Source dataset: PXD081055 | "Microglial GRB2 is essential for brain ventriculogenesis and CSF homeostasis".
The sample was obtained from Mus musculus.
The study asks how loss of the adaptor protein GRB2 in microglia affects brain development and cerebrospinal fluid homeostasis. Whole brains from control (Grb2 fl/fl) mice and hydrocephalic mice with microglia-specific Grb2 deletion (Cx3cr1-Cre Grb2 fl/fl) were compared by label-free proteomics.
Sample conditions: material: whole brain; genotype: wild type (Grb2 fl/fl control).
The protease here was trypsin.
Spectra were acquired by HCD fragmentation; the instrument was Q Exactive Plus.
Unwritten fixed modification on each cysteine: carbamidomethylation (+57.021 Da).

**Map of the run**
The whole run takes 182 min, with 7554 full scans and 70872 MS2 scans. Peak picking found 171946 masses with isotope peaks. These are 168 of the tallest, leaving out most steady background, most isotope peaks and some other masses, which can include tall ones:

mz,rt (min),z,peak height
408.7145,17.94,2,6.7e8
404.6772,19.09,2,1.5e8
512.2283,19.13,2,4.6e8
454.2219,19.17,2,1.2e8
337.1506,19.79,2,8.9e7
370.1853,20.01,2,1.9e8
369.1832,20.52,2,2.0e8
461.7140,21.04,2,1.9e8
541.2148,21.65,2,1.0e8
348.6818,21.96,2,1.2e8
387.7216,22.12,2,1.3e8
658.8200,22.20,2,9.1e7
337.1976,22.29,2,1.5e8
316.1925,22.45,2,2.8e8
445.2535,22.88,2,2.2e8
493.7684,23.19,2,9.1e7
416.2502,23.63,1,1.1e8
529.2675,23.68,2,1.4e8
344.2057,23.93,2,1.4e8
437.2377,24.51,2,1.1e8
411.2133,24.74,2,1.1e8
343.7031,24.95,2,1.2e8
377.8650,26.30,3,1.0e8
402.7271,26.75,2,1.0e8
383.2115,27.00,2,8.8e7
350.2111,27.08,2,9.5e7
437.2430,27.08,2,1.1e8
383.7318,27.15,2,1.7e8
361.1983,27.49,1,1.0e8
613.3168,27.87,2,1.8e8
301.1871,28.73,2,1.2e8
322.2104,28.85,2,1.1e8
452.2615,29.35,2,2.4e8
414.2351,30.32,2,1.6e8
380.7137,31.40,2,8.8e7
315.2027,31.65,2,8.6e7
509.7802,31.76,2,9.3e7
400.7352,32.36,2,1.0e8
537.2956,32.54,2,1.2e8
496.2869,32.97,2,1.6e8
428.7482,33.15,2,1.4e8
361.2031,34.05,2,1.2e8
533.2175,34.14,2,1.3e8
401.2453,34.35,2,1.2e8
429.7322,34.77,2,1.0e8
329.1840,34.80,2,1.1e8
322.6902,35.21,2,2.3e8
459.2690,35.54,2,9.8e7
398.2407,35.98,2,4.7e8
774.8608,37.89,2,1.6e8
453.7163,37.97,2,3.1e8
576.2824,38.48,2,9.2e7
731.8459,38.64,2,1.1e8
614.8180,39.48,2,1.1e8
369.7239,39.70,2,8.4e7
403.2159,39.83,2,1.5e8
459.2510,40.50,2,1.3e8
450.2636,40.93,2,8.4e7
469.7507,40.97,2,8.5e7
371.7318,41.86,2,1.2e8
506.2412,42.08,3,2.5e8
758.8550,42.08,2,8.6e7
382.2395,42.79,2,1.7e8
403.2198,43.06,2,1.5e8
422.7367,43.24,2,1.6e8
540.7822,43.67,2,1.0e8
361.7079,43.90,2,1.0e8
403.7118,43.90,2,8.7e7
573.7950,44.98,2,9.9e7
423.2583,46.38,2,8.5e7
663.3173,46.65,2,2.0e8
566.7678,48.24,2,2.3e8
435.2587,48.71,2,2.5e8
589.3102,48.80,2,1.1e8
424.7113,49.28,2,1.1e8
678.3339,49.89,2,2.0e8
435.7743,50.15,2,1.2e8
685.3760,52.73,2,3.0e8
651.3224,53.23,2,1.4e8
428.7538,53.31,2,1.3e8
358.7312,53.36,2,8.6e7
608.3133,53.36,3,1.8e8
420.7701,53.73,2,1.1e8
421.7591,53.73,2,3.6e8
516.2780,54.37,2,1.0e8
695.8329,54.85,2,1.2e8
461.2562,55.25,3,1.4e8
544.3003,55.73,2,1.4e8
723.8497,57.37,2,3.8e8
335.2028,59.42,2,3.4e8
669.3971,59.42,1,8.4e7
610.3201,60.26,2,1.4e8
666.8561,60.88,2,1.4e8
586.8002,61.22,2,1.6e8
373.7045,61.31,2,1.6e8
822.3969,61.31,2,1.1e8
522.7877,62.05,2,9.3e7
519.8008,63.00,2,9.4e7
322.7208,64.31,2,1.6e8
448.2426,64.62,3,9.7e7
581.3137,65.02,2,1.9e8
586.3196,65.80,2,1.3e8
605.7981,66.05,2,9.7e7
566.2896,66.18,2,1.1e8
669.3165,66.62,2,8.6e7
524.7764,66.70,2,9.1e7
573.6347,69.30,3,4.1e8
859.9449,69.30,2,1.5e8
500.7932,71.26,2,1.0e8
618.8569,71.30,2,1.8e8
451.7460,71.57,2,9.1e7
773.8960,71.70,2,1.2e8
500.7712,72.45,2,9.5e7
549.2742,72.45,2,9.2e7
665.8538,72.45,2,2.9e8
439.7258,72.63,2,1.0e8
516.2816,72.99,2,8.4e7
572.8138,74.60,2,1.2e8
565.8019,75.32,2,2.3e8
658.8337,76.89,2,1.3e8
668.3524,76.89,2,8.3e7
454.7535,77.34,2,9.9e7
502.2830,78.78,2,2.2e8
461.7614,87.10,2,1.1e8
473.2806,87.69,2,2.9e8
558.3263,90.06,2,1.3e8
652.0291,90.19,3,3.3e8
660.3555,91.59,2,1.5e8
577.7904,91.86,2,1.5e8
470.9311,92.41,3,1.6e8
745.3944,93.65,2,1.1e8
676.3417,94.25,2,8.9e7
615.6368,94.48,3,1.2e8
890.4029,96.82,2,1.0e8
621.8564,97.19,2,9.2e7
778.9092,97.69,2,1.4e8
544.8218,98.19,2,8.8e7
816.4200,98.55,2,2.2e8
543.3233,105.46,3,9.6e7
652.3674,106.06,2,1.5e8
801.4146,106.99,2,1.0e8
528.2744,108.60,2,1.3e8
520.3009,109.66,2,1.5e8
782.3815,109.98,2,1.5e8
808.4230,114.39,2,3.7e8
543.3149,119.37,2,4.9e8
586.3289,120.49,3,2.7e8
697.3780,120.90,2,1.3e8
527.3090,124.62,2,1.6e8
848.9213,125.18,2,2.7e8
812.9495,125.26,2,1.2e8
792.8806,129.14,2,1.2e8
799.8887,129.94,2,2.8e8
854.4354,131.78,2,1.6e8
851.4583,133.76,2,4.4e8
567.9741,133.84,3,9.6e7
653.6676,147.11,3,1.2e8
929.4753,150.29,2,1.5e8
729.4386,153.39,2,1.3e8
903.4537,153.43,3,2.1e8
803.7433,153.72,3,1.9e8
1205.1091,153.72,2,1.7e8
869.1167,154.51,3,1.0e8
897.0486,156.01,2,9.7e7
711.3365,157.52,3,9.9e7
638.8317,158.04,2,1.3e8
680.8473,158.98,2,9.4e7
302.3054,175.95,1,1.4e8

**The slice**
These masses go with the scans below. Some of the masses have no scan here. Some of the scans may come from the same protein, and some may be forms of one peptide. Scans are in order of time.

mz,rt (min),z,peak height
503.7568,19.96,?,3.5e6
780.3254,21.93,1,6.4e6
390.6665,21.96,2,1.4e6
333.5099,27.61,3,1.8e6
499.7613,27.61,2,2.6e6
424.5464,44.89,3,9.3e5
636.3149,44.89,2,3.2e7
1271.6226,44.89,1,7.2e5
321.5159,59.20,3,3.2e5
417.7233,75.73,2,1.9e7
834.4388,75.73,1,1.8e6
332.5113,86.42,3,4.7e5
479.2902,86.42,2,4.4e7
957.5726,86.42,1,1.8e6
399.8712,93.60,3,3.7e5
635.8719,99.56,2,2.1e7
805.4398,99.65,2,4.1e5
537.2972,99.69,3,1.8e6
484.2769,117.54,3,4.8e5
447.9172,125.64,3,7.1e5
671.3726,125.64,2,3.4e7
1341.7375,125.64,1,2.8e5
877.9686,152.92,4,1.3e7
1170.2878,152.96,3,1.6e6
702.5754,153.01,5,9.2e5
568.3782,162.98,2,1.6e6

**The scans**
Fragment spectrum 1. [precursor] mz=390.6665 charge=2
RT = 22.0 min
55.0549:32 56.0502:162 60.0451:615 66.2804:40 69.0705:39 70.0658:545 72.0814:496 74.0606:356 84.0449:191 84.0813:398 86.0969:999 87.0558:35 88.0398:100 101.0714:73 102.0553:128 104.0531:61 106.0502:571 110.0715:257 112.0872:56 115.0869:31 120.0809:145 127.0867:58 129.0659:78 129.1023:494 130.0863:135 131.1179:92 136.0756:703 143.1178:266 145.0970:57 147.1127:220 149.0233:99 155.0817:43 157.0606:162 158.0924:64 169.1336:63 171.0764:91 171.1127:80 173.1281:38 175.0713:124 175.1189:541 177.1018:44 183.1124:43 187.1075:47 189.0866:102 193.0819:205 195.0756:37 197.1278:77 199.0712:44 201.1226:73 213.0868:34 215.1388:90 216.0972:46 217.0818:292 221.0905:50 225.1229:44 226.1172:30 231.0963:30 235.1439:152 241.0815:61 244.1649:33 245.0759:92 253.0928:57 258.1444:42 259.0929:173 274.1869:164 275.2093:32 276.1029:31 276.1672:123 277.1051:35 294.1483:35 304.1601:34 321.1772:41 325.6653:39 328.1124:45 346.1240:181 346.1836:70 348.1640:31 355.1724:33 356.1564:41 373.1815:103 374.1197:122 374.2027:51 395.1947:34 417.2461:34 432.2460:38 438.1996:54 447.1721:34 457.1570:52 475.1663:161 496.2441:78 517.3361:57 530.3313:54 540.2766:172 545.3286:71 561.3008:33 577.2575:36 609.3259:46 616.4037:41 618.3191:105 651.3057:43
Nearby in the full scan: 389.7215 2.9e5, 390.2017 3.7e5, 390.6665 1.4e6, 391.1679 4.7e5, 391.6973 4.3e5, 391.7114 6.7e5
Best match: TDEEISS, 0.95
From: Syntaxin-binding protein 1 (Stxbp1, O08599)
Annotation: 106.0502 y1 | 193.0819 y2 | 217.0818 b2 | 346.1240 b3 | 475.1663 b4 | 88.0398 y1-H2O | 175.0713 y2-H2O | 199.0712 b2-H2O | 328.1124 b3-H2O | 457.1570 b4-H2O | 74.0606 a1 | 189.0866 a2 | 447.1721 a4 | 374.1197 int DEE | 60.0451 imm S | 84.0449 imm E-H2O | 86.0969 imm L/I | 102.0553 imm E

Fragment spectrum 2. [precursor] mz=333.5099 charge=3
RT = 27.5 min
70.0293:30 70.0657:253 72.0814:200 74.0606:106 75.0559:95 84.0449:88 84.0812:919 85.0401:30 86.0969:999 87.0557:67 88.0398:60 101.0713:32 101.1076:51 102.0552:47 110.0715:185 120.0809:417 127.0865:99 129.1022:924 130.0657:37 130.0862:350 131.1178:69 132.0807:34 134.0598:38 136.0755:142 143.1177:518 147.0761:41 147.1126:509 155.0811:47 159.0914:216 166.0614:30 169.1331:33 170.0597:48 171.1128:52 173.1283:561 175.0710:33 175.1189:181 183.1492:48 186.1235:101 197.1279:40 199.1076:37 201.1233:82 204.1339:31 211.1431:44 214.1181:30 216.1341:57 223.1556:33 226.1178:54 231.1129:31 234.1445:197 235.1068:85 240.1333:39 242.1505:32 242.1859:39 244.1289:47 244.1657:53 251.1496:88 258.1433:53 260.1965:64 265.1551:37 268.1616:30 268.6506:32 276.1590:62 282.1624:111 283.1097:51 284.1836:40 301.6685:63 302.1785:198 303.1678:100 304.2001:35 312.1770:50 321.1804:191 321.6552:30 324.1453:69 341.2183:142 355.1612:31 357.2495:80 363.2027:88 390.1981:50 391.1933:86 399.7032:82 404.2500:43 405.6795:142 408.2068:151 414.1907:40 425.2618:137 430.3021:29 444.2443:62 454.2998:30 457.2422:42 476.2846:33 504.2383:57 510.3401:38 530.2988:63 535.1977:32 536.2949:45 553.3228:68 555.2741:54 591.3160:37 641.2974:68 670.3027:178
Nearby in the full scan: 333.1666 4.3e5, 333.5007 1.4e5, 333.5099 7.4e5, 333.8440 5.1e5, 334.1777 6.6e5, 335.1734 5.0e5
Best match: SLKDFSSSK, 0.99
From: Syntaxin-binding protein 1 (Stxbp1, O08599)
Annotation: 147.1126 y1 | 74.0606 y1++ | 234.1445 y2 | 321.1804 y3 | 408.2068 y4 | 555.2741 y5 | 670.3027 y6 | 399.7032 y7++ | 201.1233 b2 | 444.2443 b4 | 591.3160 b5 | 129.1022 y1-H2O | 130.0862 y1-NH3 | 216.1341 y2-H2O | 303.1678 y3-H2O | 390.1981 y4-H2O | 391.1933 y7-NH3++ | 173.1283 a2 | 84.0812 imm K-NH3 | 86.0969 imm L/I | 88.0398 imm D | 101.1076 imm K | 120.0809 imm F

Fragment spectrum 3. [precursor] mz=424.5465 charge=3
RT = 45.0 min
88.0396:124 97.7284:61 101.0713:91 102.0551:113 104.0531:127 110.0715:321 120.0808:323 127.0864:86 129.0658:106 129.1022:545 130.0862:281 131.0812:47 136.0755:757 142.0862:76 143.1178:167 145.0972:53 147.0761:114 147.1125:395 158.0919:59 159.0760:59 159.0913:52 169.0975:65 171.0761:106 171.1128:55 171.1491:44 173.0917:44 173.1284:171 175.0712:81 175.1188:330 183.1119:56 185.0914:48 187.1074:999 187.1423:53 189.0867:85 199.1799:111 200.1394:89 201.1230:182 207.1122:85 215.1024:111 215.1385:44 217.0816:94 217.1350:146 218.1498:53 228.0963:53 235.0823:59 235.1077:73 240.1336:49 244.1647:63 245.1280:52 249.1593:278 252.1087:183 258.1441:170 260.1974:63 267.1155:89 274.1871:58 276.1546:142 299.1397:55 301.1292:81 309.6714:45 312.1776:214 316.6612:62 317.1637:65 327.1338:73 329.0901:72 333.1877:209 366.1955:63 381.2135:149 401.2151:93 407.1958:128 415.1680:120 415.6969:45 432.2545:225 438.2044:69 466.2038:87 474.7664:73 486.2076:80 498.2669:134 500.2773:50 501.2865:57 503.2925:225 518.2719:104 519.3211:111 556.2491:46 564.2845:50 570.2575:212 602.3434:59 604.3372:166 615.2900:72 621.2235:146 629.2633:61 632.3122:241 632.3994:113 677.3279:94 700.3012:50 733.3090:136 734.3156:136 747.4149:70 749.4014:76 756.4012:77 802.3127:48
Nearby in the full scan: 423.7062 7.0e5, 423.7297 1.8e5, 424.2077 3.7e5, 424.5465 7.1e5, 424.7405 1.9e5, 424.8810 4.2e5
Best match: SSASFSTTAVSAR, 0.90
From: Syntaxin-binding protein 1 (Stxbp1, O08599)
Annotation: 175.1188 y1 | 333.1877 y3 | 432.2545 y4 | 503.2925 y5 | 604.3372 y6 | 175.0712 b2 | 158.0919 y1-NH3 | 228.0963 b3-H2O | 147.0761 a2 | 120.0808 imm F

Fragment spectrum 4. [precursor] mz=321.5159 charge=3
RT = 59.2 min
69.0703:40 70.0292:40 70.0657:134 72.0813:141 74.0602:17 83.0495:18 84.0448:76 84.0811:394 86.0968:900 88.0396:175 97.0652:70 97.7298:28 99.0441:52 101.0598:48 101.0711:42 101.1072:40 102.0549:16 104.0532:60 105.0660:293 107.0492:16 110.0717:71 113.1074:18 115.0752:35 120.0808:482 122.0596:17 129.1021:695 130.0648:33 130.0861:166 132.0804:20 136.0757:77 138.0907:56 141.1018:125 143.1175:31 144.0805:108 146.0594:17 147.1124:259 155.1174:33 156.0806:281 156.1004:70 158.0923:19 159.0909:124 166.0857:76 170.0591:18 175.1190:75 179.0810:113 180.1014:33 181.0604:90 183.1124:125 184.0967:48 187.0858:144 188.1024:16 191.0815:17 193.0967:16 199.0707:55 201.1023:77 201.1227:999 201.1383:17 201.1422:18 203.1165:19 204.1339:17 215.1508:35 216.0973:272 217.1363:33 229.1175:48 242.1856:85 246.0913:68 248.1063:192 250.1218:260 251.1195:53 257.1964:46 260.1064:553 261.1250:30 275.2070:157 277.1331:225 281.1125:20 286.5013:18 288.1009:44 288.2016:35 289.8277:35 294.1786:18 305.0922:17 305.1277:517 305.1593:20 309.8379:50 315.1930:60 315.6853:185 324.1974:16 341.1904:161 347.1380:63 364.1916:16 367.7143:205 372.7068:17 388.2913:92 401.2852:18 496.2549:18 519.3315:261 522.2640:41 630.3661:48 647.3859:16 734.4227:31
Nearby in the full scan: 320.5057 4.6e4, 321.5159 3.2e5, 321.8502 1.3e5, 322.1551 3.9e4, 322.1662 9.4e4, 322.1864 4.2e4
Best match: DLSQMLKK, 0.99
From: Syntaxin-binding protein 1 (Stxbp1, O08599)
Annotation: 147.1124 y1 | 74.0602 y1++ | 275.2070 y2 | 388.2913 y3 | 519.3315 y4 | 647.3859 y5 | 324.1974 y5++ | 734.4227 y6 | 367.7143 y6++ | 229.1175 b2 | 129.1021 y1-H2O | 130.0861 y1-NH3 | 257.1964 y2-H2O | 630.3661 y5-NH3 | 315.6853 y5-NH3++ | 88.0396 a1 | 201.1227 a2 | 347.1380 int SQM | 84.0448 imm Q-NH3 | 84.0811 imm K-NH3 | 86.0968 imm L/I | 101.0711 imm Q | 101.1072 imm K | 104.0532 imm M

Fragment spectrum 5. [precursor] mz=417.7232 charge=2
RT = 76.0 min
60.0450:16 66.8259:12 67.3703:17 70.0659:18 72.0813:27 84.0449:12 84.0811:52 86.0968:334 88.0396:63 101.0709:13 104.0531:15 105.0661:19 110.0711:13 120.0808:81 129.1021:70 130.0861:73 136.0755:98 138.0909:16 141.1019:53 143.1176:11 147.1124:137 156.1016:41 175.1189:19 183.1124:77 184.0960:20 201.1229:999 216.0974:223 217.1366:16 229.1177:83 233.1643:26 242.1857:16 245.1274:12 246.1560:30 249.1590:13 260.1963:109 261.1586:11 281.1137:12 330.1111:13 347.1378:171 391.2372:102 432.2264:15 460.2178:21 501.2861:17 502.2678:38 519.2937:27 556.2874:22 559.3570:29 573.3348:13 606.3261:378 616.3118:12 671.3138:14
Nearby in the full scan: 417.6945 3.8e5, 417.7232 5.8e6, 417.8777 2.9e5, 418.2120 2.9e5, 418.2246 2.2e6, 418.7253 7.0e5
Against scan 4, this peptide measures about 128.09 Da lighter. Shared peaks include scan 4's b2 and y1. Moved by the same mass: scan 4's y3 to 260.1963 (y2 here), y4 to 391.2372 (y3 here), y5 to 519.2937 (y4 here), y6 to 606.3261 (y5 here).
Best match: DLSQMLK, 0.90; else DLSQMIK, 0.05
Leucine and isoleucine cannot be told apart here.
From: Syntaxin-binding protein 1 (Stxbp1, O08599) (or a close relative)
Annotation for the first candidate: 147.1124 y1 | 260.1963 y2 | 391.2372 y3 | 519.2937 y4 | 606.3261 y5 | 229.1177 b2 | 129.1021 y1-H2O | 130.0861 y1-NH3 | 242.1857 y2-H2O | 501.2861 y4-H2O | 502.2678 y4-NH3 | 88.0396 a1 | 201.1229 a2 | 216.0974 int SQ | 347.1378 int SQM | 460.2178 int LSQM | 60.0450 imm S | 84.0449 imm Q-NH3 | 84.0811 imm K-NH3 | 86.0968 imm L/I | 101.0709 imm Q | 104.0531 imm M

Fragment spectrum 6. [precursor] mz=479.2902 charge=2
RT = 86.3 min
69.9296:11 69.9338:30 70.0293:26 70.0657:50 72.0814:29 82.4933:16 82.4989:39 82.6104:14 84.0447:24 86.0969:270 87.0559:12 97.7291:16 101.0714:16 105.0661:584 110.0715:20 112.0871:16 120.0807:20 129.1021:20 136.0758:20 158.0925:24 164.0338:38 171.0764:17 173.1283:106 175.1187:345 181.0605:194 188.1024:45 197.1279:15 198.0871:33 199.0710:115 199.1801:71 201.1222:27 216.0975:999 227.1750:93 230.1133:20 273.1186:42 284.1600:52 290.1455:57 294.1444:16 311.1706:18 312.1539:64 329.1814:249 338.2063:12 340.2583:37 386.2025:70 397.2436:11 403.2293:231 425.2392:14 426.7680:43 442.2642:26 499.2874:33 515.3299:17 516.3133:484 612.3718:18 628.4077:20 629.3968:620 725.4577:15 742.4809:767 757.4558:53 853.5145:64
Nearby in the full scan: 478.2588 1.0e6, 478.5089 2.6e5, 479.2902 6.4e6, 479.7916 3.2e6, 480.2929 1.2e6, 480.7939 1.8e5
Best match: SQLLILDR, 0.90; else SQLLIIDR, 0.05
Leucine and isoleucine cannot be told apart here.
From: Syntaxin-binding protein 1 (Stxbp1, O08599) (or a close relative)
Annotation for the first candidate: 175.1187 y1 | 290.1455 y2 | 403.2293 y3 | 516.3133 y4 | 629.3968 y5 | 742.4809 y6 | 216.0975 b2 | 329.1814 b3 | 442.2642 b4 | 158.0925 y1-NH3 | 273.1186 y2-NH3 | 386.2025 y3-NH3 | 499.2874 y4-NH3 | 612.3718 y5-NH3 | 725.4577 y6-NH3 | 853.5145 y7-NH3 | 426.7680 y7-H2O++ | 198.0871 b2-H2O | 199.0710 b2-NH3 | 311.1706 b3-H2O | 312.1539 b3-NH3 | 425.2392 b4-NH3 | 188.1024 a2 | 199.1801 int LL-CO | 227.1750 int LL | 340.2583 int LLI | 84.0447 imm Q-NH3 | 86.0969 imm L/I | 101.0714 imm Q | 112.0871 imm R-NH3

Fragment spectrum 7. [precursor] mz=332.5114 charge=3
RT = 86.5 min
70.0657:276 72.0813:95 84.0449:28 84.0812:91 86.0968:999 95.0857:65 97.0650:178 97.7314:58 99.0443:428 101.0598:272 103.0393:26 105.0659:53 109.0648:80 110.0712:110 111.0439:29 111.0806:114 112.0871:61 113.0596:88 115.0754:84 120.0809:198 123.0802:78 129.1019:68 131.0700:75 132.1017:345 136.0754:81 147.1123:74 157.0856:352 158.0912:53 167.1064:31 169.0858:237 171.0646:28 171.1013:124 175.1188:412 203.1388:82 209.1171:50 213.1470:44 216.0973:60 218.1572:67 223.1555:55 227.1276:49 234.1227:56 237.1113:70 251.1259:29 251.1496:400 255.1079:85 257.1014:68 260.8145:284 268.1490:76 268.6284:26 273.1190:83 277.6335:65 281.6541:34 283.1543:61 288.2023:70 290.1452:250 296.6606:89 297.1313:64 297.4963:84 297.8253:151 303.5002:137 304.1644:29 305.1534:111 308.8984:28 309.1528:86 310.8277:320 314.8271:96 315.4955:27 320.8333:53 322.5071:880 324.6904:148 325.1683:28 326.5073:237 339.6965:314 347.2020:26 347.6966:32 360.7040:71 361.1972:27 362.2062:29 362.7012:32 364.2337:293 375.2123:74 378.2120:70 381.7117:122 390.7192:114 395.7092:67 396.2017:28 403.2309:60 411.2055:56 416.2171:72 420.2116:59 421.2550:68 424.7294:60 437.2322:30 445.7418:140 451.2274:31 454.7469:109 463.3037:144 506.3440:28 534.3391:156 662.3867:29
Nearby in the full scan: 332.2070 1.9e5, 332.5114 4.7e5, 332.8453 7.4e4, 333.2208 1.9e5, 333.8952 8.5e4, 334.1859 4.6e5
Best match: unidentified

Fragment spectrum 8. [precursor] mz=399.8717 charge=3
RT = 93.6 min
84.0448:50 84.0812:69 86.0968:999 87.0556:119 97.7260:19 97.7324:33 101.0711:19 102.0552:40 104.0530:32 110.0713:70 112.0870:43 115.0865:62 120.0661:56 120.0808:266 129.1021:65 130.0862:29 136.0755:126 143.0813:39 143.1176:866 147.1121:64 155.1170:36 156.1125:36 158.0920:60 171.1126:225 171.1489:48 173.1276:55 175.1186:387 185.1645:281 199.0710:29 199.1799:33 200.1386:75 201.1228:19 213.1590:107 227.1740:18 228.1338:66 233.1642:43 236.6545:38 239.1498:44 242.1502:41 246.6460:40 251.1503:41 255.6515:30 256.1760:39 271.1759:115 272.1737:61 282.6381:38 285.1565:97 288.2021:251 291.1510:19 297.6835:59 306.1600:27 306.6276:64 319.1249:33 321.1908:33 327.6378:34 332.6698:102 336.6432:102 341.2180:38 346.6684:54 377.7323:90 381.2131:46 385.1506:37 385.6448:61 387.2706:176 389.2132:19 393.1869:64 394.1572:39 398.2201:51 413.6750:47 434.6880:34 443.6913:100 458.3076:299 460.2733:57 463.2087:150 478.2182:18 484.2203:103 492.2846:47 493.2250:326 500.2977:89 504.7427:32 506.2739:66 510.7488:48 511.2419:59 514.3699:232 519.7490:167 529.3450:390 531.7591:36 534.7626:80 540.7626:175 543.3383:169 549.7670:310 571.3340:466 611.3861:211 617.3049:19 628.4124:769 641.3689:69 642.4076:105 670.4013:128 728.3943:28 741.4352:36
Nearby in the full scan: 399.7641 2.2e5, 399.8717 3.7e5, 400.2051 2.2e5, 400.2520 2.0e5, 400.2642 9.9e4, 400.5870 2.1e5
Best match: VLVVDQLSMR with a calcium ion in place of two protons (+37.947 Da) (unlocalised), 0.90
From: Syntaxin-binding protein 1 (Stxbp1, O08599)
Annotation: 175.1186 y1 | 306.1600 y2 | 393.1869 y3 | 506.2739 y4 | 394.1572 y6++ | 443.6913 y7++ | 493.2250 y8++ | 549.7670 y9++ | 213.1590 b2 | 158.0920 y1-NH3 | 617.3049 y5-NH3 | 385.1506 y6-H2O++ | 385.6448 y6-NH3++ | 434.6880 y7-H2O++ | 484.2203 y8-H2O++ | 540.7626 y9-H2O++ | 185.1645 a2 | 84.0448 imm Q-NH3 | 86.0968 imm L/I | 101.0711 imm Q | 104.0530 imm M | 112.0870 imm R-NH3

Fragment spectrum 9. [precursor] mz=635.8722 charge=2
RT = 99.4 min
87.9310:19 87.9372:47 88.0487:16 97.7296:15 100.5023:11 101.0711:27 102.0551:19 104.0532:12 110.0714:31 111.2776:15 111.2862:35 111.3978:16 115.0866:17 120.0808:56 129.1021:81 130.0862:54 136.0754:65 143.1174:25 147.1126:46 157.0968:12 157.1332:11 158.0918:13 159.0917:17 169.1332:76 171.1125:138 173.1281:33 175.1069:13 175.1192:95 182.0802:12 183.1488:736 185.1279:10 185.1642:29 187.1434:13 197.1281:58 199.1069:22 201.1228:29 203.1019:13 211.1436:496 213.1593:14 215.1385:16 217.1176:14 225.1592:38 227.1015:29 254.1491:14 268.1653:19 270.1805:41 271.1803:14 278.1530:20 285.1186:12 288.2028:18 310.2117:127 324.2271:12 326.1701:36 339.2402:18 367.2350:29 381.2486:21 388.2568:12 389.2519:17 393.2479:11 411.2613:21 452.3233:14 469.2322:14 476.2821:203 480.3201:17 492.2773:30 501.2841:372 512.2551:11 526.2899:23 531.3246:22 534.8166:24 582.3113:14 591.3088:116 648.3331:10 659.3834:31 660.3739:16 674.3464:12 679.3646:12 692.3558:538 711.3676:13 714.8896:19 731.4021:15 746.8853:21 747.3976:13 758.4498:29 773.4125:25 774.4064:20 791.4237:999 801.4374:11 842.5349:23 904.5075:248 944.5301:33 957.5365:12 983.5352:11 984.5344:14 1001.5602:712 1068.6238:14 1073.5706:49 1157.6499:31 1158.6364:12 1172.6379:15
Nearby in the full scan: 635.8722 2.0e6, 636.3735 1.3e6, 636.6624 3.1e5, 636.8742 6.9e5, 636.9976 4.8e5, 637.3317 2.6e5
Best match: LGVPIVTDSTLR, 0.99
From: Syntaxin-binding protein 1 (Stxbp1, O08599)
Annotation: 175.1192 y1 | 288.2028 y2 | 389.2519 y3 | 476.2821 y4 | 591.3088 y5 | 692.3558 y6 | 791.4237 y7 | 904.5075 y8 | 1001.5602 y9 | 501.2841 y9++ | 1157.6499 y11 | 171.1125 b2 | 270.1805 b3 | 367.2350 b4 | 480.3201 b5 | 983.5352 b10 | 158.0918 y1-NH3 | 674.3464 y6-H2O | 773.4125 y7-H2O | 984.5344 y9-NH3 | 492.2773 y9-H2O++ | 143.1174 a2 | 339.2402 a4 | 452.3233 a5 | 129.1021 int GV-CO | 157.0968 int GV | 169.1332 int VP-CO | 173.1281 int VT-CO | 183.1488 int PI-CO | 185.1642 int IV-CO | 187.1434 int TL-CO | 197.1281 int VP | 201.1228 int VT | 211.1436 int PI | 213.1593 int IV | 215.1385 int TL | 254.1491 int GVP | 310.2117 int VPI | 411.2613 int PIVT | 526.2899 int PIVTD

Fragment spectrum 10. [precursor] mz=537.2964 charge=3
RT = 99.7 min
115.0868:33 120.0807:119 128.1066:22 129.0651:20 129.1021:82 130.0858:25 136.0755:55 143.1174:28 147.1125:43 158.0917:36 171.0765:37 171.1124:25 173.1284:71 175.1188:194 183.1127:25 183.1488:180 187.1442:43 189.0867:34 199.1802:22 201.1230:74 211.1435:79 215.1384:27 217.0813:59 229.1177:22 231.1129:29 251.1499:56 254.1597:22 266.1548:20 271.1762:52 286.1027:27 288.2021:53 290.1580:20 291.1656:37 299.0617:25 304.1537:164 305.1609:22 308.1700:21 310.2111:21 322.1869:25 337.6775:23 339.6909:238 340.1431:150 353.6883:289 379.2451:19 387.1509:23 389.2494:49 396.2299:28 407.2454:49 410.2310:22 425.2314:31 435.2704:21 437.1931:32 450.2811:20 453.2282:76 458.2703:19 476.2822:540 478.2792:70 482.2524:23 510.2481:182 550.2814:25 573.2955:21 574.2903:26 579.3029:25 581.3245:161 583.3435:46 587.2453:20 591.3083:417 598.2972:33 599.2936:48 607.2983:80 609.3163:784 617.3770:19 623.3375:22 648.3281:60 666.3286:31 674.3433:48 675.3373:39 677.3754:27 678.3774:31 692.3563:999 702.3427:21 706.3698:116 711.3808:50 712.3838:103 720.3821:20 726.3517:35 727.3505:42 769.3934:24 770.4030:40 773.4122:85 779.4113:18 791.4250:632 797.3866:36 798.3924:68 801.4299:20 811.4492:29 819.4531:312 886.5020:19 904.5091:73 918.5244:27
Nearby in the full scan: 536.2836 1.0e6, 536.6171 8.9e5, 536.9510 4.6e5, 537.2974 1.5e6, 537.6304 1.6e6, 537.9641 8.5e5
Against scan 9, this peptide measures about 339.14 Da heavier. The peaks in common include that scan's y1, y2, y3, y4, y5, y6, y7 and y8. Shifted by that mass: that scan's b2 to 510.2481 (b5 here), b3 to 609.3163 (b6 here), b4 to 706.3698 (b7 here), b5 to 819.4531 (b8 here).
Best match: MAHLGVPIVTDSTLR, 0.99
From: Syntaxin-binding protein 1 (Stxbp1, O08599)
Annotation: 175.1188 y1 | 288.2021 y2 | 389.2494 y3 | 476.2822 y4 | 591.3083 y5 | 692.3563 y6 | 791.4250 y7 | 904.5091 y8 | 340.1431 b3 | 453.2282 b4 | 510.2481 b5 | 609.3163 b6 | 305.1609 b6++ | 706.3698 b7 | 353.6883 b7++ | 819.4531 b8 | 410.2310 b8++ | 918.5244 b9 | 158.0917 y1-NH3 | 271.1762 y2-NH3 | 458.2703 y4-H2O | 573.2955 y5-H2O | 674.3433 y6-H2O | 337.6775 y6-H2O++ | 773.4122 y7-H2O | 886.5020 y8-H2O | 425.2314 a4 | 482.2524 a5 | 581.3245 a6 | 678.3774 a7 | 143.1174 int LG-CO | 171.0765 int ST-H2O | 171.1124 int LG | 173.1284 int VT-CO | 183.1127 int VT-H2O | 183.1488 int PI-CO | 187.1442 int TL-CO | 189.0867 int ST | 201.1230 int VT | 211.1435 int PI | 215.1384 int TL | 217.0813 int TD | 251.1499 int HL | 308.1700 int HLG | 310.2111 int VPI | 322.1869 int AHL

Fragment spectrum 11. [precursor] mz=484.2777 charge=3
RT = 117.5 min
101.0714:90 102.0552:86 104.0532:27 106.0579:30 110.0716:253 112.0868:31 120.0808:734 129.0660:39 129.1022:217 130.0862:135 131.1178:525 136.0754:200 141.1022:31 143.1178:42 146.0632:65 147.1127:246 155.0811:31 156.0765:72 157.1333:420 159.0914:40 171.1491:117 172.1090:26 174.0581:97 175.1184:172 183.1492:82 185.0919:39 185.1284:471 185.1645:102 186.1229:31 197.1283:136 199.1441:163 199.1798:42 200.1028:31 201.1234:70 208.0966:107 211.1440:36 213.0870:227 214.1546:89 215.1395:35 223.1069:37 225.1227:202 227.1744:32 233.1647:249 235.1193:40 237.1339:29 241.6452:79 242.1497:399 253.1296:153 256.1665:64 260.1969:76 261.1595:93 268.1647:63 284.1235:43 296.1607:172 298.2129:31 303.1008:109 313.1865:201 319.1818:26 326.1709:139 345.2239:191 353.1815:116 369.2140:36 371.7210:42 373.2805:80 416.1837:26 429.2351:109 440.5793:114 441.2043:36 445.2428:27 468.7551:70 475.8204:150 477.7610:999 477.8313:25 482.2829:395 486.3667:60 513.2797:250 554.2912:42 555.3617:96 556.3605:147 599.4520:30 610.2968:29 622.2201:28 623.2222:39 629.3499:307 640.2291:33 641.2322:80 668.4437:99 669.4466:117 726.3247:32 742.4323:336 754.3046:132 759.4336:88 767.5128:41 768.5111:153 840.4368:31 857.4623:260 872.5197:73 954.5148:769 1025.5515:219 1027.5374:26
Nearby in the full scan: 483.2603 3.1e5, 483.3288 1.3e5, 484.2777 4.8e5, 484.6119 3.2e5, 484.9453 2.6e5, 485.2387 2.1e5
Best match: LQALAPDLFHGLR, 0.99
From: Leucine-rich repeat transmembrane neuronal protein 1 (Lrrtm1, Q8K377)
Annotation: 175.1184 y1 | 345.2239 y3 | 482.2829 y4 | 241.6452 y4++ | 629.3499 y5 | 742.4323 y6 | 371.7210 y6++ | 857.4623 y7 | 429.2351 y7++ | 954.5148 y8 | 477.7610 y8++ | 1025.5515 y9 | 513.2797 y9++ | 242.1497 b2 | 313.1865 b3 | 840.4368 y7-NH3 | 468.7551 y8-H2O++ | 225.1227 b2-NH3 | 296.1607 b3-NH3 | 214.1546 a2 | 157.1333 int AL-CO | 172.1090 int QA-CO | 185.0919 int PD-CO | 185.1284 int AL | 200.1028 int QA | 213.0870 int PD | 233.1647 int LF-CO | 256.1665 int ALA | 261.1595 int LF | 284.1235 int APD | 326.1709 int PDL | 610.2968 int PDLFH | 101.0714 imm Q | 110.0716 imm H | 112.0868 imm R-NH3 | 120.0808 imm F
Further peaks fit a co-eluting peptide: VVVLGLLPR, 2+, precursor 483.33. Ions: 199.1441 b2 | 298.2129 b3 | 555.3617 y5 | 668.4437 y6 | 767.5128 y7

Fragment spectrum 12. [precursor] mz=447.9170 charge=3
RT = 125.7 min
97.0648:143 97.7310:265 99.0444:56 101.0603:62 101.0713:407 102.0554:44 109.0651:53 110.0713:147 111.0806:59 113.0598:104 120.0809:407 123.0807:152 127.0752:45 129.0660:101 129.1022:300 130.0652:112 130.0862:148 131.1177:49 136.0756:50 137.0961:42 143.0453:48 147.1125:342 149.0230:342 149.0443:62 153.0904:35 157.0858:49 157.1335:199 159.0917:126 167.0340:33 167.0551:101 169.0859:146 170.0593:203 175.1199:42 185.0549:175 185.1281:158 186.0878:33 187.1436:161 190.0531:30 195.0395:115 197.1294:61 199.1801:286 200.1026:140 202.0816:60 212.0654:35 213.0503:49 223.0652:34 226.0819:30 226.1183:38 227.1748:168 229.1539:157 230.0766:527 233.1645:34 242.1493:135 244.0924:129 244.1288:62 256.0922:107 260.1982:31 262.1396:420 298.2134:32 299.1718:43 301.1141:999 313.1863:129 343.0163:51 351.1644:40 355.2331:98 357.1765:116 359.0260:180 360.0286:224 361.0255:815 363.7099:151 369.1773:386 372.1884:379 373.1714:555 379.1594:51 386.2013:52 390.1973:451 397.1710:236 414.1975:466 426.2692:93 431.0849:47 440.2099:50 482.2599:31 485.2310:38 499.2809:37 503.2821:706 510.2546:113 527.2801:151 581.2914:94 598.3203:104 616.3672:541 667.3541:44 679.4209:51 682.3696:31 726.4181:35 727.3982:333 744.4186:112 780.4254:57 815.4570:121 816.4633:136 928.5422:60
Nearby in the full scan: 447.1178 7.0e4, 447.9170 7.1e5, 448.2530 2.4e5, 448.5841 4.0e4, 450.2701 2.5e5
Best match: DNALLAQLIQDK, 0.99
From: Syntaxin-binding protein 1 (Stxbp1, O08599)
Annotation: 147.1125 y1 | 262.1396 y2 | 390.1973 y3 | 503.2821 y4 | 616.3672 y5 | 744.4186 y6 | 815.4570 y7 | 928.5422 y8 | 230.0766 b2 | 301.1141 b3 | 414.1975 b4 | 527.2801 b5 | 598.3203 b6 | 129.1022 y1-H2O | 130.0862 y1-NH3 | 244.1288 y2-H2O | 372.1884 y3-H2O | 373.1714 y3-NH3 | 726.4181 y6-H2O | 727.3982 y6-NH3 | 363.7099 y6-H2O++ | 212.0654 b2-H2O | 213.0503 b2-NH3 | 397.1710 b4-NH3 | 510.2546 b5-NH3 | 581.2914 b6-NH3 | 202.0816 a2 | 386.2013 a4 | 157.1335 int AL-CO | 185.1281 int AL | 186.0878 int NA | 199.1801 int LL-CO | 200.1026 int AQ | 227.1748 int LL | 242.1493 int QL | 244.0924 int QD | 298.2134 int ALL | 299.1718 int NAL | 313.1863 int LAQ | 355.2331 int QLI | 357.1765 int IQD | 426.2692 int LLAQ | 101.0713 imm Q

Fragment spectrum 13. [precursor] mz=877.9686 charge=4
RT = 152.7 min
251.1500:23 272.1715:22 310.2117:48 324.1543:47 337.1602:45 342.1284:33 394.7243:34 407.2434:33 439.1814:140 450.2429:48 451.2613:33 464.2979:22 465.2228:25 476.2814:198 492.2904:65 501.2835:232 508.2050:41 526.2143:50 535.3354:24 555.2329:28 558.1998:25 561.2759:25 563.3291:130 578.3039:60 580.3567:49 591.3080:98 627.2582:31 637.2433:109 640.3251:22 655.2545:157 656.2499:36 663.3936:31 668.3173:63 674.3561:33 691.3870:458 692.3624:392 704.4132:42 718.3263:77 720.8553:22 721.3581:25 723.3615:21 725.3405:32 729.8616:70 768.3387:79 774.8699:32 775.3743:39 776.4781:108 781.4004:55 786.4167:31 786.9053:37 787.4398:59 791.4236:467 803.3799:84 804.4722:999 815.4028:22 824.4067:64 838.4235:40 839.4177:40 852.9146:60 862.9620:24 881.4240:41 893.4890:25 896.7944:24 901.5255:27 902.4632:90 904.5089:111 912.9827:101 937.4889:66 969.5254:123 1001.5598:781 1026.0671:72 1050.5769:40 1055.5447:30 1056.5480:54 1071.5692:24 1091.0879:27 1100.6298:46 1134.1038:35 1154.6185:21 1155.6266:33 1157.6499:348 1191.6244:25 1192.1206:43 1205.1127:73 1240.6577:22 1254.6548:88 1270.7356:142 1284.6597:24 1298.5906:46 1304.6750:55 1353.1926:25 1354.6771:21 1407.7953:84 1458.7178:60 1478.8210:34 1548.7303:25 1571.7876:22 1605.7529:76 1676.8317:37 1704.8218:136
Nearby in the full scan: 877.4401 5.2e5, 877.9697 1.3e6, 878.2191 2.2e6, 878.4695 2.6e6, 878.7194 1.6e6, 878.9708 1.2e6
Compared with scan 10, this peptide measures about 1898.98 Da heavier. Recurring here: scan 10's y4, y5, y6, y7 and y8. Moved by the same mass, divided by the ion's charge: scan 10's b6++ to 1254.6548 (b23++ here).
Best match: LIQHAQIPPEDSEIITNMAHLGVPIVTDSTLR, 0.99
From: Syntaxin-binding protein 1 (Stxbp1, O08599)
Annotation: 476.2814 y4 | 591.3080 y5 | 692.3624 y6 | 791.4236 y7 | 904.5089 y8 | 1001.5598 y9 | 501.2835 y9++ | 1100.6298 y10 | 1157.6499 y11 | 1270.7356 y12 | 1407.7953 y13 | 1478.8210 y14 | 912.9827 y17++ | 969.5254 y18++ | 1026.0671 y19++ | 1134.1038 y21++ | 1191.6244 y22++ | 1304.6750 y24++ | 1353.1926 y25++ | 902.4632 y25+++ | 492.2904 b4 | 563.3291 b5 | 691.3870 b6 | 804.4722 b7 | 901.5255 b8 | 451.2613 b8++ | 1458.7178 b13 | 729.8616 b13++ | 1205.1127 b22++ | 1254.6548 b23++ | 674.3561 b6-NH3 | 787.4398 b7-NH3 | 720.8553 b13-H2O++ | 464.2979 a4 | 535.3354 a5 | 663.3936 a6 | 776.4781 a7 | 251.1500 int HL | 310.2117 int VPI | 324.1543 int PPE | 337.1602 int QHA | 342.1284 int PED | 439.1814 int PPED | 450.2429 int IQHA | 465.2228 int QHAQ | 526.2143 int PPEDS | 558.1998 int PEDSE | 655.2545 int PPEDSE | 721.3581 b13-H2O++ isotope | 1192.1206 y22++ isotope

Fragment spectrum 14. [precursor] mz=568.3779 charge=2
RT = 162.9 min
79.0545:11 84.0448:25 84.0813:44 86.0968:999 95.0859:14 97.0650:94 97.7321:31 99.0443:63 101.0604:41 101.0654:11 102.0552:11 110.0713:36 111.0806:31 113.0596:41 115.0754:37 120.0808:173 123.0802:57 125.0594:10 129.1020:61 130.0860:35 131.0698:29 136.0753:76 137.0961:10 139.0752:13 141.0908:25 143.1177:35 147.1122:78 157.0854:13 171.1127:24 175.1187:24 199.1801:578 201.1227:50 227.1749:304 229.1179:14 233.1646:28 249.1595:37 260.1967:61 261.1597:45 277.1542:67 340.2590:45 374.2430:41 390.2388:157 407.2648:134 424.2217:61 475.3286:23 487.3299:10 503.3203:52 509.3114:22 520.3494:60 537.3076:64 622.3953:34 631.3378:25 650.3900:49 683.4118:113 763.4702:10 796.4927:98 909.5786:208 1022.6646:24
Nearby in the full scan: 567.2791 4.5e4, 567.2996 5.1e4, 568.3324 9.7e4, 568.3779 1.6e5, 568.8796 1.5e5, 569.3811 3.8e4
Best match: IILLYIFLK, 0.99
From: Syntaxin-binding protein 1 (Stxbp1, O08599)
Annotation: 147.1122 y1 | 260.1967 y2 | 407.2648 y3 | 520.3494 y4 | 683.4118 y5 | 796.4927 y6 | 909.5786 y7 | 1022.6646 y8 | 227.1749 b2 | 340.2590 b3 | 129.1020 y1-H2O | 130.0860 y1-NH3 | 390.2388 y3-NH3 | 503.3203 y4-NH3 | 199.1801 a2 | 233.1646 int IF-CO | 249.1595 int LY-CO | 261.1597 int IF | 277.1542 int LY | 374.2430 int IFL | 424.2217 int YIF | 537.3076 int LYIF | 84.0813 imm K-NH3 | 86.0968 imm L/I | 120.0808 imm F | 136.0753 imm Y

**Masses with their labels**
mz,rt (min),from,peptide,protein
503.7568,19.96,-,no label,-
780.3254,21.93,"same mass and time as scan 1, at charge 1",TDEEISS,Stxbp1
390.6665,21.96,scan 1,TDEEISS,Stxbp1
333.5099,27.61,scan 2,SLKDFSSSK,Stxbp1
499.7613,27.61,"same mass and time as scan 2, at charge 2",SLKDFSSSK,Stxbp1
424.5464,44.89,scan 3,SSASFSTTAVSAR,Stxbp1
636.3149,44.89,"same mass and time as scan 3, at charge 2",SSASFSTTAVSAR,Stxbp1
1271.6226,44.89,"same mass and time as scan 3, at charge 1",SSASFSTTAVSAR,Stxbp1
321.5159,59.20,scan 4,DLSQMLKK,Stxbp1
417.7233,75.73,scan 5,DLSQMLK,Stxbp1 (or a close relative)
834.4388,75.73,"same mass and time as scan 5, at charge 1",DLSQMLK,Stxbp1 (or a close relative)
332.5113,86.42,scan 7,no label,-
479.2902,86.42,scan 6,SQLLILDR,Stxbp1 (or a close relative)
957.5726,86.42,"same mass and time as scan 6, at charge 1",SQLLILDR,Stxbp1 (or a close relative)
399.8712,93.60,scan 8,"VLVVDQLSMR and a calcium ion in place of two protons (+37.947 Da), position not fixed by the fragments",Stxbp1
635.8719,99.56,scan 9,LGVPIVTDSTLR,Stxbp1
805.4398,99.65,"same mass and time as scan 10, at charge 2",MAHLGVPIVTDSTLR,Stxbp1
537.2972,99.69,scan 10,MAHLGVPIVTDSTLR,Stxbp1
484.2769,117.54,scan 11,LQALAPDLFHGLR,Lrrtm1
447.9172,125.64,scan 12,DNALLAQLIQDK,Stxbp1
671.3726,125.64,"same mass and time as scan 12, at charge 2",DNALLAQLIQDK,Stxbp1
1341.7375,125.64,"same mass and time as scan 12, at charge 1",DNALLAQLIQDK,Stxbp1
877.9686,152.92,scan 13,LIQHAQIPPEDSEIITNMAHLGVPIVTDSTLR,Stxbp1
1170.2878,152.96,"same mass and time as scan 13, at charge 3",LIQHAQIPPEDSEIITNMAHLGVPIVTDSTLR,Stxbp1
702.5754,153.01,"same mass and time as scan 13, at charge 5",LIQHAQIPPEDSEIITNMAHLGVPIVTDSTLR,Stxbp1
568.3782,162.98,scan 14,IILLYIFLK,Stxbp1

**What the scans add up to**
- Scans 1, 2, 3, 4, 5, 6, 8, 9, 10, 12, 13 and 14: 12 peptides of Syntaxin-binding protein 1 (Stxbp1, O08599). These scans cover residues 30-39, 197-208, 228-235, 306-314, 326-333, 407-415, 426-457, 506-518 and 588-594 of its 594 residues. 2 of the peptides could also come from a close relative.